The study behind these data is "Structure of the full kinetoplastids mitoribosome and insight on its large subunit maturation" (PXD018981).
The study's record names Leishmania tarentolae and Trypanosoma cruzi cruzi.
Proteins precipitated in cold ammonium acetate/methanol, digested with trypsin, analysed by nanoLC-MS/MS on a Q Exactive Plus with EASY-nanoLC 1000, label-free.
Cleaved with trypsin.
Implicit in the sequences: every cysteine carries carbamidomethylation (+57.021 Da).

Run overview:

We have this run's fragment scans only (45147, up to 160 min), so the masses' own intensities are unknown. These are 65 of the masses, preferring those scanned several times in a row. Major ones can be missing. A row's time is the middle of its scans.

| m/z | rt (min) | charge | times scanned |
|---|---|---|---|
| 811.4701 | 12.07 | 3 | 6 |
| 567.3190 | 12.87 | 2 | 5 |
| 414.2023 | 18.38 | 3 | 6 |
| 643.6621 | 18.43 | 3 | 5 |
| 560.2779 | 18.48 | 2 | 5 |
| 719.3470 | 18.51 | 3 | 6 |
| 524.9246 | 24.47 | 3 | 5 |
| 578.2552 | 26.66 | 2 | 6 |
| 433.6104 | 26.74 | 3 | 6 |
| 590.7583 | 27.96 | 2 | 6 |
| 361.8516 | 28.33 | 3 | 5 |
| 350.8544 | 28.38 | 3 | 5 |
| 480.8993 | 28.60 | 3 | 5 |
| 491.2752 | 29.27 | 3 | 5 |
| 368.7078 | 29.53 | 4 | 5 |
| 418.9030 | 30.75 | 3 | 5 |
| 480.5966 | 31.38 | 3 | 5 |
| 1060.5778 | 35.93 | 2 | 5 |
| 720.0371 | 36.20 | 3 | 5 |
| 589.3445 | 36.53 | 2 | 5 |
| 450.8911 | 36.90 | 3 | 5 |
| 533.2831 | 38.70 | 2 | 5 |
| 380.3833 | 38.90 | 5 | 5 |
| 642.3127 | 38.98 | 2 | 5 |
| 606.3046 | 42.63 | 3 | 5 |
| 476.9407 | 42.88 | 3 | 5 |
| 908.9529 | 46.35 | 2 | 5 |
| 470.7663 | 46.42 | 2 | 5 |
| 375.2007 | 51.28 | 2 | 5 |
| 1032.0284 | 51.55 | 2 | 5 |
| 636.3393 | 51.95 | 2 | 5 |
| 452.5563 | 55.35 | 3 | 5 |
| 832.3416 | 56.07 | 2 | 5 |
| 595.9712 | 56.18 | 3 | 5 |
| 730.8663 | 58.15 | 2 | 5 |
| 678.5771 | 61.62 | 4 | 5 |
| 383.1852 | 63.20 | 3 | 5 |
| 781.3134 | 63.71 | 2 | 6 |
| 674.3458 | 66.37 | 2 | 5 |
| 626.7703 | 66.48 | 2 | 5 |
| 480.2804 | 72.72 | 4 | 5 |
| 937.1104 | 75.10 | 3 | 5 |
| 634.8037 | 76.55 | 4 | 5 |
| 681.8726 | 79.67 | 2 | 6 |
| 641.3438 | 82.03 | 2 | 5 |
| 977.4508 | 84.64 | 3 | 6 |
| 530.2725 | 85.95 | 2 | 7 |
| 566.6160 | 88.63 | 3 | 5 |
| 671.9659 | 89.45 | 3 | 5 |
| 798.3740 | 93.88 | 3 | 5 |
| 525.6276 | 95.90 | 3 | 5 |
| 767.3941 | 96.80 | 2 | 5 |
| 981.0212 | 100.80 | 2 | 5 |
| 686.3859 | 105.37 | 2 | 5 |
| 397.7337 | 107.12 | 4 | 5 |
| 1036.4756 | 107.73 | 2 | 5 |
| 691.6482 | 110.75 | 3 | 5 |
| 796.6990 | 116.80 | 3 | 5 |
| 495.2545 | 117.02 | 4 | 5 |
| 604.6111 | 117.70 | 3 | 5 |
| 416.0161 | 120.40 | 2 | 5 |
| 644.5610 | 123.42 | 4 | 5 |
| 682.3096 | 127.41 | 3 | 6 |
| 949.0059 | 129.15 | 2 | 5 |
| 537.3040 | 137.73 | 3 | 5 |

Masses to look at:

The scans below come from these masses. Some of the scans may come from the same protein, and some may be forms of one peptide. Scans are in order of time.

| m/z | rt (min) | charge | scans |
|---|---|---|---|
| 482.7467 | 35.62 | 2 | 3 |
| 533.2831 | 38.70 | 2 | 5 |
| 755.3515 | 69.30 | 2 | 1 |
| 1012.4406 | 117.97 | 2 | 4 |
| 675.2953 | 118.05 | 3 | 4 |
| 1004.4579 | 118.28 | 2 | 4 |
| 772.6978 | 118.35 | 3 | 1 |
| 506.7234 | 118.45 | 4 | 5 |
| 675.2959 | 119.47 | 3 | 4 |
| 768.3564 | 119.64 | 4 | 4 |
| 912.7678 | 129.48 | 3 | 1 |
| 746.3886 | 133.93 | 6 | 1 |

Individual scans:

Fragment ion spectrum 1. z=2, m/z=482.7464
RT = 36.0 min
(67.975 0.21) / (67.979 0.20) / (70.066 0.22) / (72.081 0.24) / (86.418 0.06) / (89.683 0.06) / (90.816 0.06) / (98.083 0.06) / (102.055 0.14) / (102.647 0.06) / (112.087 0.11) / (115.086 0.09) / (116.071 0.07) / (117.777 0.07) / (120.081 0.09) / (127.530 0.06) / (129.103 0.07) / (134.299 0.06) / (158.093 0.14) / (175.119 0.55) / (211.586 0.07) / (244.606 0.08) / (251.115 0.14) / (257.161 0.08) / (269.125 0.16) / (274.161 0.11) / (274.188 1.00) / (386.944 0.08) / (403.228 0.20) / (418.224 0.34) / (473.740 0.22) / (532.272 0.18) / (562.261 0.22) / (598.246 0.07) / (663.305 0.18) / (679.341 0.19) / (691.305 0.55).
Call: ERFEEVR (0.99)
From: Uncharacterized protein (LtaPh_3001100, A0A640KMV1, Leishmania tarentolae)
Peaks accounted for:
274.188: y_2+
691.305: b_5+
175.119: y_1+
418.224: y_6++
72.081: Imm-V
473.740: parent-H2O++
562.261: b_4+
403.228: y_3+
679.341: y_5+
532.272: y_4+
269.125: b_2-NH3+
158.093: y_1-NH3+
102.055: a_1+
112.087: Imm-R-NH3
120.081: Imm-F
257.161: y_2-NH3+

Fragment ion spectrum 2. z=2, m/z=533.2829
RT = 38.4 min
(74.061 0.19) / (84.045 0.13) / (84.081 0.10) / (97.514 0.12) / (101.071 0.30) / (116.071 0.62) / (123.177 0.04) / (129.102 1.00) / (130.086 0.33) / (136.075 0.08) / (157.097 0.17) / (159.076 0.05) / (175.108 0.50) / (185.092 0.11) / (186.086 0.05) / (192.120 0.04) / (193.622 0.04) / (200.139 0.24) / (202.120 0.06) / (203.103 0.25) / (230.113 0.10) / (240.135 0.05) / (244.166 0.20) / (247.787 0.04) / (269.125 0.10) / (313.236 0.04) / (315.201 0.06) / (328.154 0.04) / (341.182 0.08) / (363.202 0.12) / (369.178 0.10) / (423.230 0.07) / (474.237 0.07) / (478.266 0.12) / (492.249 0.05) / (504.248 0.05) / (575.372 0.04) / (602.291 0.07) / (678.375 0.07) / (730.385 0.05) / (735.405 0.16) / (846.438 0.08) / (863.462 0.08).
Call: TTQGTVYAKP (0.99)
From: Pyruvate dehydrogenase E1 component subunit alpha (C3747_2g671, O96865, Trypanosoma cruzi)
Peaks accounted for:
116.071: y_1+
175.108: a_2+
101.071: Imm-Q
203.103: b_2+
200.139: int AK
244.166: y_2+
74.061: a_1+
735.405: y_7+
84.045: Imm-Q-NH3
363.202: int YAK
478.266: y_4+
185.092: b_2-H2O+
84.081: Imm-K-NH3
230.113: int TQ
136.075: Imm-Y
863.462: y_8+
846.438: y_8-NH3+
423.230: y_8-H2O++
315.201: y_3+
202.120: int TQ-CO
159.076: int GT
186.086: int QG

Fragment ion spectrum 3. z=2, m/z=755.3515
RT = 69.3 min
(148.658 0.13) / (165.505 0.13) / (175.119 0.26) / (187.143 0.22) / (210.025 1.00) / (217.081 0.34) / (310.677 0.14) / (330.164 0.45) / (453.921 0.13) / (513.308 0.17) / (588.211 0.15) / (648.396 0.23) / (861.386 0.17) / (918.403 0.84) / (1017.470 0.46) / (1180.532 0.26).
Call: TDIYVGEQYEHR (0.99)
From: Pyruvate dehydrogenase E1 component subunit alpha (C3747_2g671, O96865, Trypanosoma cruzi)
Peaks accounted for:
918.403: y_7+
1017.470: y_8+
330.164: b_3+
217.081: b_2+
1180.532: y_9+
175.119: y_1+
861.386: y_6+

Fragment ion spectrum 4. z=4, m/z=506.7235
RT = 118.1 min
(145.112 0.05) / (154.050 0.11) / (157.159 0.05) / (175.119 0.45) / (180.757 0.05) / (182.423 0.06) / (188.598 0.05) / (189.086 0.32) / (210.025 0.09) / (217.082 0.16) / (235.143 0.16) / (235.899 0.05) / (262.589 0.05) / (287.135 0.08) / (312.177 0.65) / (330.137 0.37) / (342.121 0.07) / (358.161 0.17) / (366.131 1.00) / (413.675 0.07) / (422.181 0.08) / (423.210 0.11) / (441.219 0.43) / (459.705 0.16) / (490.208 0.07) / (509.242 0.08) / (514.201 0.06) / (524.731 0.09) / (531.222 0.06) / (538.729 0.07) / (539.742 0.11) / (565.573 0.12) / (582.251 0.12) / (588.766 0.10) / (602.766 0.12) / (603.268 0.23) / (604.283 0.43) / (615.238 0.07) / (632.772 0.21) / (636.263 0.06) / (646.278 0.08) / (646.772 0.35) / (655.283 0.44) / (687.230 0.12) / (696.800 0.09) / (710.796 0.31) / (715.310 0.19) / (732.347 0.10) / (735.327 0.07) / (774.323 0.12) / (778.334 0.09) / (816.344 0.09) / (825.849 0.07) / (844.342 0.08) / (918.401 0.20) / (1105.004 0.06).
Relative to scan 3, this peptide measures about 514.18 Da heavier. Recurring here: scan 3's y_1+ and y_7+. Shifted by that mass: that scan's b_3+ to 844.342 (b_7+ here).
Call: SELFTDIYVGEQYEHR and a calcium ion in place of two protons (+37.947 Da), position not fixed by the fragments (0.90)
From: Pyruvate dehydrogenase E1 component subunit alpha (C3747_2g671, O96865, Trypanosoma cruzi)
Peaks accounted for:
312.177: y_2+
175.119: y_1+
441.219: y_3+
604.283: y_4+
189.086: a_2+
603.268: y_14+++
918.401: y_7+
715.310: y_5-NH3+
358.161: y_5-NH3++
217.082: b_2+
459.705: y_7++
774.323: y_12++
565.573: y_13+++
423.210: y_3-H2O+
732.347: y_5+
816.344: a_7+
844.342: b_7+
646.278: y_15+++
509.242: y_8++

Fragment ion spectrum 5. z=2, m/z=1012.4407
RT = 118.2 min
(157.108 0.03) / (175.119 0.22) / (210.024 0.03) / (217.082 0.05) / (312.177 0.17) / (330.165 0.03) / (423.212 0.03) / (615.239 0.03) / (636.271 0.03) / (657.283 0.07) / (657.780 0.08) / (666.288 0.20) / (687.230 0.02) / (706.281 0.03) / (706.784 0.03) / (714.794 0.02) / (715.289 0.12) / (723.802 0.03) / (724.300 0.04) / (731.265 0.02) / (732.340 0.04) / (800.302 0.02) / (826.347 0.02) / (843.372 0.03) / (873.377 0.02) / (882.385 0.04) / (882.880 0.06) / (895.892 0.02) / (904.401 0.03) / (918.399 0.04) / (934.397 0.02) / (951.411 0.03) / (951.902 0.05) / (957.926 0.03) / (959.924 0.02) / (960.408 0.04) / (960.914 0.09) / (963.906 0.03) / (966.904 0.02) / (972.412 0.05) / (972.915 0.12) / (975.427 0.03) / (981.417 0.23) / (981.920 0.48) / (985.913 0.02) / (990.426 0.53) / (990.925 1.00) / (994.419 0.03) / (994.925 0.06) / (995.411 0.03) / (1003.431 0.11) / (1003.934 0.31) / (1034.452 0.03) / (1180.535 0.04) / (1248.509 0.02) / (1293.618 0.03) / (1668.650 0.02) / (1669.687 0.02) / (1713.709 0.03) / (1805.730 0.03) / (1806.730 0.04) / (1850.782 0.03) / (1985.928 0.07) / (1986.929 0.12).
The same neutral mass as scan 4, at another charge and at about the same time. Shared peaks include that scan's b_2+, y_1+, y_2+, y_5+ and y_7+.
Call: SELFTDIYVGEQYEHR plus a calcium ion in place of two protons (+37.947 Da), site not determined (0.90)
From: Pyruvate dehydrogenase E1 component subunit alpha (C3747_2g671, O96865, Trypanosoma cruzi)
Peaks accounted for:
175.119: y_1+
312.177: y_2+
715.289: y_11-NH3++
1003.431: parent-H2O++
960.914: y_15-NH3++ 13C
217.082: b_2+
732.340: y_5+
960.408: y_15-NH3++
1180.535: y_9+
918.399: y_7+
724.300: y_11++ 13C
330.165: b_3+
423.212: y_3-H2O+
1293.618: y_10+
904.401: y_14++
843.372: y_6-H2O+
157.108: y_1-H2O+
723.802: y_11++
714.794: y_11-H2O++
895.892: y_14-NH3++
959.924: y_15-H2O++

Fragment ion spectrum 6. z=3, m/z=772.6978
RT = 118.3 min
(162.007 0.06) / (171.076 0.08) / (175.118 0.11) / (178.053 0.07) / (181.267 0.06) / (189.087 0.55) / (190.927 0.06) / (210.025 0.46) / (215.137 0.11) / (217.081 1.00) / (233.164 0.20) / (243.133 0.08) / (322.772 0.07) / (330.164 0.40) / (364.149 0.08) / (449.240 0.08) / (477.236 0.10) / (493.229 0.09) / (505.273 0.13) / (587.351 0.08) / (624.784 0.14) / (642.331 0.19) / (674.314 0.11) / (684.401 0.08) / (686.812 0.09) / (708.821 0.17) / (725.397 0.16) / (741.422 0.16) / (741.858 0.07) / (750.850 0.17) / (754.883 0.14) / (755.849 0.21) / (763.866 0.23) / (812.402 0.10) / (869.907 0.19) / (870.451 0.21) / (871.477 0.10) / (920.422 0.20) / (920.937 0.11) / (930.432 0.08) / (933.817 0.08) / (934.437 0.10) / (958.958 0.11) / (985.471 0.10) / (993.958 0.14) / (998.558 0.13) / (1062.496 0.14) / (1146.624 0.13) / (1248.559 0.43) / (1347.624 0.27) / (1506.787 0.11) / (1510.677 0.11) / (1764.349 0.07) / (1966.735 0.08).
Relative to scan 5, the neutral mass is about 292.20 Da heavier. Recurring here: scan 5's b_2+ and b_3+. Shifted by that mass, divided by the ion's charge: scan 5's y_11++ to 869.907 (y_14++ here).
Call: SELFTDIYVGEQYEHRTTQ (0.99)
From: Pyruvate dehydrogenase E1 component subunit alpha (C3747_2g671, O96865, Trypanosoma cruzi)
Peaks accounted for:
217.081: b_2+
189.087: a_2+
1248.559: y_10+
330.164: b_3+
1347.624: y_11+
755.849: y_12++
920.422: y_15++
869.907: y_14++
642.331: y_5+
993.958: y_16++
1062.496: y_8+
624.784: y_10++
505.273: y_4+
674.314: y_11++
1510.677: y_12+
215.137: int EL-CO
812.402: y_13++
477.236: b_4+
934.437: y_7+
493.229: int TDIY
449.240: a_4+
364.149: int FTD
243.133: int EL

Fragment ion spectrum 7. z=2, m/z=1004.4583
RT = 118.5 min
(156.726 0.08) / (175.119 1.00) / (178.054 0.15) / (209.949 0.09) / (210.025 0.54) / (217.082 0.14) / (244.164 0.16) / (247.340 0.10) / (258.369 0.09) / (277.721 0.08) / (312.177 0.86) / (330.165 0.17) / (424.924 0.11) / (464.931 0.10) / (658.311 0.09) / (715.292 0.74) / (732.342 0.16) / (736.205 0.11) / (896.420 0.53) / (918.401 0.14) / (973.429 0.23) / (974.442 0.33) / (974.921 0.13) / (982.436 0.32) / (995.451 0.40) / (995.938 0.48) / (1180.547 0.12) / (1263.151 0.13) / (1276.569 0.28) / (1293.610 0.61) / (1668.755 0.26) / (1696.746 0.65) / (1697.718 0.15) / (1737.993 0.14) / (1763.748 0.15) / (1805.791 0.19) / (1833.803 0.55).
Relative to scan 4, this peptide measures about 15.96 Da lighter. The peaks in common include that scan's b_2+, y_1+, y_2+, y_5+ and y_7+.
Call: SELFTDIYVGEQYEHR with a sodium ion in place of a proton (+21.982 Da) (unlocalised) (0.90)
From: Pyruvate dehydrogenase E1 component subunit alpha (C3747_2g671, O96865, Trypanosoma cruzi)
Peaks accounted for:
175.119: y_1+
312.177: y_2+
715.292: b_6+
1696.746: b_14+
1293.610: y_10+
1833.803: b_15+
896.420: y_14++
995.938: parent-NH3++
995.451: parent-H2O++
1276.569: b_11+
973.429: b_8-H2O+
1805.791: a_15+
330.165: b_3+
732.342: y_5+
918.401: y_7+
217.082: b_2+
1180.547: y_9+

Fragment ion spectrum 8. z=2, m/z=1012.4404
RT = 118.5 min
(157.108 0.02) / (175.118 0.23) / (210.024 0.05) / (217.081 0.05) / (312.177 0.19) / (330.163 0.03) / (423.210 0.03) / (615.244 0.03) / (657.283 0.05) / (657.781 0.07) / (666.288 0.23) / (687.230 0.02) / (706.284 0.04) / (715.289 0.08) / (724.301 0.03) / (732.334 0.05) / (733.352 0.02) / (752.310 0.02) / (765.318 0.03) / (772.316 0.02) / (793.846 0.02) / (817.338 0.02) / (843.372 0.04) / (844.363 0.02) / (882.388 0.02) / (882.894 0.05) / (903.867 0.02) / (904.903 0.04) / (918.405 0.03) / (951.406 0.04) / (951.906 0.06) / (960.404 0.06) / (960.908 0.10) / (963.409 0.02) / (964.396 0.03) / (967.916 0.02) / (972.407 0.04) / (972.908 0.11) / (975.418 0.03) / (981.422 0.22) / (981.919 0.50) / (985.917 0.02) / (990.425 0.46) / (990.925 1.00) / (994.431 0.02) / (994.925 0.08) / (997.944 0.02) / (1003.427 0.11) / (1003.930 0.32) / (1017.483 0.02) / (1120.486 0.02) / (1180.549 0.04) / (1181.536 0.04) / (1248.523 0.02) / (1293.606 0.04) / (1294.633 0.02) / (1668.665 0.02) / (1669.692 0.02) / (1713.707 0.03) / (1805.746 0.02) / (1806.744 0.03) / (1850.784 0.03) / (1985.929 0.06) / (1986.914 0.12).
Same precursor as scan 5 and at about the same time. A modification may sit on another residue here, which would move the fragments between the two sites. Recurring here: scan 5's b_2+, b_3+, y_1+, y_2+, y_5+, y_7+, y_9+ and y_10+.
Call: SELFTDIYVGEQYEHR + a potassium ion in place of a proton (+37.956 Da) (site open) (0.90)
From: Pyruvate dehydrogenase E1 component subunit alpha (C3747_2g671, O96865, Trypanosoma cruzi)
Peaks accounted for:
1003.930: parent-NH3++
175.118: y_1+
312.177: y_2+
1003.427: parent-H2O++
960.908: y_15-NH3++ 13C
715.289: y_11-NH3++
960.404: y_15-NH3++
217.081: b_2+
732.334: y_5+
1180.549: y_9+
843.372: y_6-H2O+
1293.606: y_10+
765.318: y_12-H2O++
918.405: y_7+
330.163: b_3+
423.210: y_3-H2O+
157.108: y_1-H2O+
844.363: b_7+
1017.483: y_8+

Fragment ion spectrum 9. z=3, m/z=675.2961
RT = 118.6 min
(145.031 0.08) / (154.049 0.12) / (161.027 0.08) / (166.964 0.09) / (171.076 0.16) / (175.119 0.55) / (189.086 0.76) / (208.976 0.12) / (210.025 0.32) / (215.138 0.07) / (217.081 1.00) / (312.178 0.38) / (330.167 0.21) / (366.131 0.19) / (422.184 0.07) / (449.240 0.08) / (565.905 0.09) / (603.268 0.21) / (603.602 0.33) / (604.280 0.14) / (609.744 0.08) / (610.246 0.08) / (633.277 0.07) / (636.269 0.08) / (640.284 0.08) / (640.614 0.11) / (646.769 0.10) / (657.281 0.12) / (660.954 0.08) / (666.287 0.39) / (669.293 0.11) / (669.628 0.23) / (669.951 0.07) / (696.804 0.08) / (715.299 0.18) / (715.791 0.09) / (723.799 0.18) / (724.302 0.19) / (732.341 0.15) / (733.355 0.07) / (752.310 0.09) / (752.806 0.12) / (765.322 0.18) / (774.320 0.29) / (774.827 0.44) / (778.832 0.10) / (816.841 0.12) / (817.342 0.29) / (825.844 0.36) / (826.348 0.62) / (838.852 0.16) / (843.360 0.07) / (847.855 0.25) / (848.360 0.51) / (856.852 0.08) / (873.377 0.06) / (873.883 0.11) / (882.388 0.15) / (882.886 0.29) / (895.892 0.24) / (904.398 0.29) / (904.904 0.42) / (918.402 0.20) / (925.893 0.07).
Same neutral mass and time as scan 4, whose b_2+, y_2+, y_4+, y_5+, y_7+, y_12++ and y_14+++ recur. So it is probably the same peptide, though this scan can't settle it alone.
Call: none found

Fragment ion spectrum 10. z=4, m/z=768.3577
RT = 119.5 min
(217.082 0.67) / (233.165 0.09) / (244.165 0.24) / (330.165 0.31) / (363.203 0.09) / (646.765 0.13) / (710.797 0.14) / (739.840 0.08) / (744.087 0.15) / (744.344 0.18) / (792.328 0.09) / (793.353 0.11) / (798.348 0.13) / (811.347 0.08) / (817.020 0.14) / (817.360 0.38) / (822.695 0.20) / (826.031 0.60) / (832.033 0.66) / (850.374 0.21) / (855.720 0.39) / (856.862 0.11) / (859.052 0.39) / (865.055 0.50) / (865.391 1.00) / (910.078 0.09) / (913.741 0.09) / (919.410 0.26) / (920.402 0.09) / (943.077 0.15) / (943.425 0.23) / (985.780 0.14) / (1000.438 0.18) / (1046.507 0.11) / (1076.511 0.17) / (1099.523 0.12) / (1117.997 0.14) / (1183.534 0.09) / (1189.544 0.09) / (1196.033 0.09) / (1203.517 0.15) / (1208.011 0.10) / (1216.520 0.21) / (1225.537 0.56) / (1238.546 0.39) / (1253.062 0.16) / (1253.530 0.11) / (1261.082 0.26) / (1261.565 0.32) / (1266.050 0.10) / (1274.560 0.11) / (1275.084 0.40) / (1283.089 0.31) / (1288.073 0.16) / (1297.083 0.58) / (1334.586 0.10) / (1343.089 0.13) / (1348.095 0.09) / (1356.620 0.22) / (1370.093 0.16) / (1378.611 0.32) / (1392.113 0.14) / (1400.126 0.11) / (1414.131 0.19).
Call: SELFTDIYVGEQYEHRTTQGTVYAKP and a calcium ion in place of two protons (+37.947 Da), position not fixed by the fragments (0.40)
From: Pyruvate dehydrogenase E1 component subunit alpha (C3747_2g671, O96865, Trypanosoma cruzi), if the peptide is right
Peaks accounted for:
865.391: y_22+++
217.082: b_2+
832.033: b_21+++
1297.083: b_22++
865.055: b_22+++
1238.546: b_21-H2O++
1378.611: b_23++
330.165: b_3+
919.410: b_23+++
244.165: y_2+
1414.131: b_24++
1370.093: b_23-NH3++
1288.073: b_22-H2O++
943.077: b_24+++
985.780: b_25+++
798.348: b_20+++
1189.544: y_20++
363.203: int YAK

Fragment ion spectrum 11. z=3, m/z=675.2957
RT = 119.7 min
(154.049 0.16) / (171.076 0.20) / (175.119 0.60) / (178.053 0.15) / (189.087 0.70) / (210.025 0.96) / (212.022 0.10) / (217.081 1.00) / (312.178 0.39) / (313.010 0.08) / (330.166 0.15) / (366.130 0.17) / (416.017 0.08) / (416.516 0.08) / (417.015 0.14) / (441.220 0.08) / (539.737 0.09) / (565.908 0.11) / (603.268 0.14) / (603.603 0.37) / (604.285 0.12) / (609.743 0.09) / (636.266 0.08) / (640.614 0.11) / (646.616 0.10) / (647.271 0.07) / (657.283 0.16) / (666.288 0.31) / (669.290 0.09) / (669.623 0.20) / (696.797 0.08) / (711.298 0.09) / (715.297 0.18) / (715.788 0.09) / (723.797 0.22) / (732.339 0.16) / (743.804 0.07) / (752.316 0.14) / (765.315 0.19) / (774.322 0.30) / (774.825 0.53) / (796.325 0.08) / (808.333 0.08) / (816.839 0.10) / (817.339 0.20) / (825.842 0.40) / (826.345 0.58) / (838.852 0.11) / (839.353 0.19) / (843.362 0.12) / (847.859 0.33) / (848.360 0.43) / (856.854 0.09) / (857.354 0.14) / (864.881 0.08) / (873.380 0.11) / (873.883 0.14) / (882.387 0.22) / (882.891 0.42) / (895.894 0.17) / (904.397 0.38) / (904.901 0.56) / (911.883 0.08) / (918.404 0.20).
Call: unknown

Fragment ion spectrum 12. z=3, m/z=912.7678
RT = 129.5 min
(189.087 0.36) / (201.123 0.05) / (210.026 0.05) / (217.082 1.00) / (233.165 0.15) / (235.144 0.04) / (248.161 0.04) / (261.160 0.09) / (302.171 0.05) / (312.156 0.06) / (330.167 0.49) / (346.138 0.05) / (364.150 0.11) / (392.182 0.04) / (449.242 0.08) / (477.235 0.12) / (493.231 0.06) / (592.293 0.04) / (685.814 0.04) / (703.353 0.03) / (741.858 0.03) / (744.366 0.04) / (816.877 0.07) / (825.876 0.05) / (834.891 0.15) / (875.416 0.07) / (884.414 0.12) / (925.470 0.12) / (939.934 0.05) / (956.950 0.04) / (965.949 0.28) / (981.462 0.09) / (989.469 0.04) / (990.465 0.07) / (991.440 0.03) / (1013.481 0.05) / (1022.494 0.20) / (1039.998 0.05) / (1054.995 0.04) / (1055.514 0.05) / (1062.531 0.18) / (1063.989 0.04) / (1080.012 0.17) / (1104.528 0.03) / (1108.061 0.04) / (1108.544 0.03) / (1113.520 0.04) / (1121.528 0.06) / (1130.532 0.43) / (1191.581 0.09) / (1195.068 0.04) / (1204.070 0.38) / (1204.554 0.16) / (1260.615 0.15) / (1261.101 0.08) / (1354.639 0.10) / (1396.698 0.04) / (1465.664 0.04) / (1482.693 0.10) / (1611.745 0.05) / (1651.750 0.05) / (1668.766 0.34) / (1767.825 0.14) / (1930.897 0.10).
Compared with scan 6, the neutral mass is about 420.21 Da heavier. Shared peaks include scan 6's b_2+, b_3+ and b_4+. Moved by the same mass: scan 6's y_4+ to 925.470 (y_8+ here), y_5+ to 1062.531 (y_9+ here), y_7+ to 1354.639 (y_11+ here), y_8+ to 1482.693 (y_12+ here), y_10+ to 1668.766 (y_14+ here).
Call: SELFTDIYVGEQYEHRTTQGTVY (0.99)
From: Pyruvate dehydrogenase E1 component subunit alpha (C3747_2g671, O96865, Trypanosoma cruzi)
Peaks accounted for:
217.082: b_2+
330.167: b_3+
1130.532: y_19++
1204.070: y_20++
189.087: a_2+
1668.766: y_14+
965.949: y_16++
1022.494: y_17++
1062.531: y_9+
1080.012: y_18++
233.165: int LF-CO
1260.615: y_21++
834.891: y_14++
1767.825: y_15+
477.235: b_4+
884.414: y_15++
925.470: y_8+
364.150: int FTD
1354.639: y_11+
1482.693: y_12+
1930.897: y_16+
261.160: int LF
1191.581: y_10+
449.242: a_4+
875.416: y_15-H2O++
1121.528: y_19-H2O++
312.156: b_3-H2O+
493.231: int TDIY
825.876: y_14-H2O++
201.123: int TV
1611.745: y_13+
1013.481: y_17-H2O++
346.138: int FTD-H2O
1651.750: y_14-NH3+
302.171: a_3+
1195.068: y_20-H2O++
392.182: int DIY
1465.664: y_12-NH3+
956.950: y_16-H2O++
741.858: y_12++

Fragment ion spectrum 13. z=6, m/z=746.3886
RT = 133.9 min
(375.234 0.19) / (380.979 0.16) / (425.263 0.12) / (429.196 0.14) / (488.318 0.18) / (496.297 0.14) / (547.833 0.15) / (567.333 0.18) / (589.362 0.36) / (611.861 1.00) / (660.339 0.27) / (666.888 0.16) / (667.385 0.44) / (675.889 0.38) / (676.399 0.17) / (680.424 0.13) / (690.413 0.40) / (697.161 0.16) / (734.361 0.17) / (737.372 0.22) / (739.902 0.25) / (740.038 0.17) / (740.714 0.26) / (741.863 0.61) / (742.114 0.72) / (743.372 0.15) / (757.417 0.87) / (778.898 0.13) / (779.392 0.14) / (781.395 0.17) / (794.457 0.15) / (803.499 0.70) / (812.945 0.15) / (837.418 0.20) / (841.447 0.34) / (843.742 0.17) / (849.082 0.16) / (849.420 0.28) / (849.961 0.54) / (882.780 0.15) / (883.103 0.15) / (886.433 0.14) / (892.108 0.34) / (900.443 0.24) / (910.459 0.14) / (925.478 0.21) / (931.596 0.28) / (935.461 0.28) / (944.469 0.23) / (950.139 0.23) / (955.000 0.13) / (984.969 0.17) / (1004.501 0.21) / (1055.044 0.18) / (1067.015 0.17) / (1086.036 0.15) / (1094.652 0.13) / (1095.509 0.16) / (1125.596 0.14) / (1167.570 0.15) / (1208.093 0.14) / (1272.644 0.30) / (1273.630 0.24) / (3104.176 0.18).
Call: no reliable match

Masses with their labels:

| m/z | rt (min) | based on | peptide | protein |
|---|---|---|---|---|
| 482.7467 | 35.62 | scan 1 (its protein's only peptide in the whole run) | ERFEEVR | Uncharacterized protein (A0A640KMV1) (rests on one peptide) |
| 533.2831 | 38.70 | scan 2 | TTQGTVYAKP | Pyruvate dehydrogenase E1 component subunit alpha (O96865) |
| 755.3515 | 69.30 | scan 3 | TDIYVGEQYEHR | Pyruvate dehydrogenase E1 component subunit alpha (O96865) |
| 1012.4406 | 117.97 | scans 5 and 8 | SELFTDIYVGEQYEHR with a calcium ion in place of two protons (+37.947 Da); the site is not settled | Pyruvate dehydrogenase E1 component subunit alpha (O96865) |
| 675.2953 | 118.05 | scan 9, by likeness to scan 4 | SELFTDIYVGEQYEHR and a calcium ion in place of two protons (+37.947 Da), position not fixed by the fragments | Pyruvate dehydrogenase E1 component subunit alpha (O96865) |
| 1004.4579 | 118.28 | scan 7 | SELFTDIYVGEQYEHR, carrying a sodium ion in place of a proton (+21.982 Da) at an undetermined site | Pyruvate dehydrogenase E1 component subunit alpha (O96865) |
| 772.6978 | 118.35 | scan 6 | SELFTDIYVGEQYEHRTTQ | Pyruvate dehydrogenase E1 component subunit alpha (O96865) |
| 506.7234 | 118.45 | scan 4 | SELFTDIYVGEQYEHR plus a calcium ion in place of two protons (+37.947 Da), site not determined | Pyruvate dehydrogenase E1 component subunit alpha (O96865) |
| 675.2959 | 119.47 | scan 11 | unassigned | - |
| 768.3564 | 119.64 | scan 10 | SELFTDIYVGEQYEHRTTQGTVYAKP + a calcium ion in place of two protons (+37.947 Da) (site open) (only a guess) | Pyruvate dehydrogenase E1 component subunit alpha (O96865), if the peptide is right |
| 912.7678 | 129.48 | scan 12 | SELFTDIYVGEQYEHRTTQGTVY | Pyruvate dehydrogenase E1 component subunit alpha (O96865) |
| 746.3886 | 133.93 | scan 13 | unassigned | - |

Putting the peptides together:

- Scans 2, 3, 4, 5, 6, 7, 8 and 12: 5 peptides of Pyruvate dehydrogenase E1 component subunit alpha (C3747_2g671, O96865, Trypanosoma cruzi). These scans cover residues 353-378 of its 378 residues. Scan 10 may belong here too.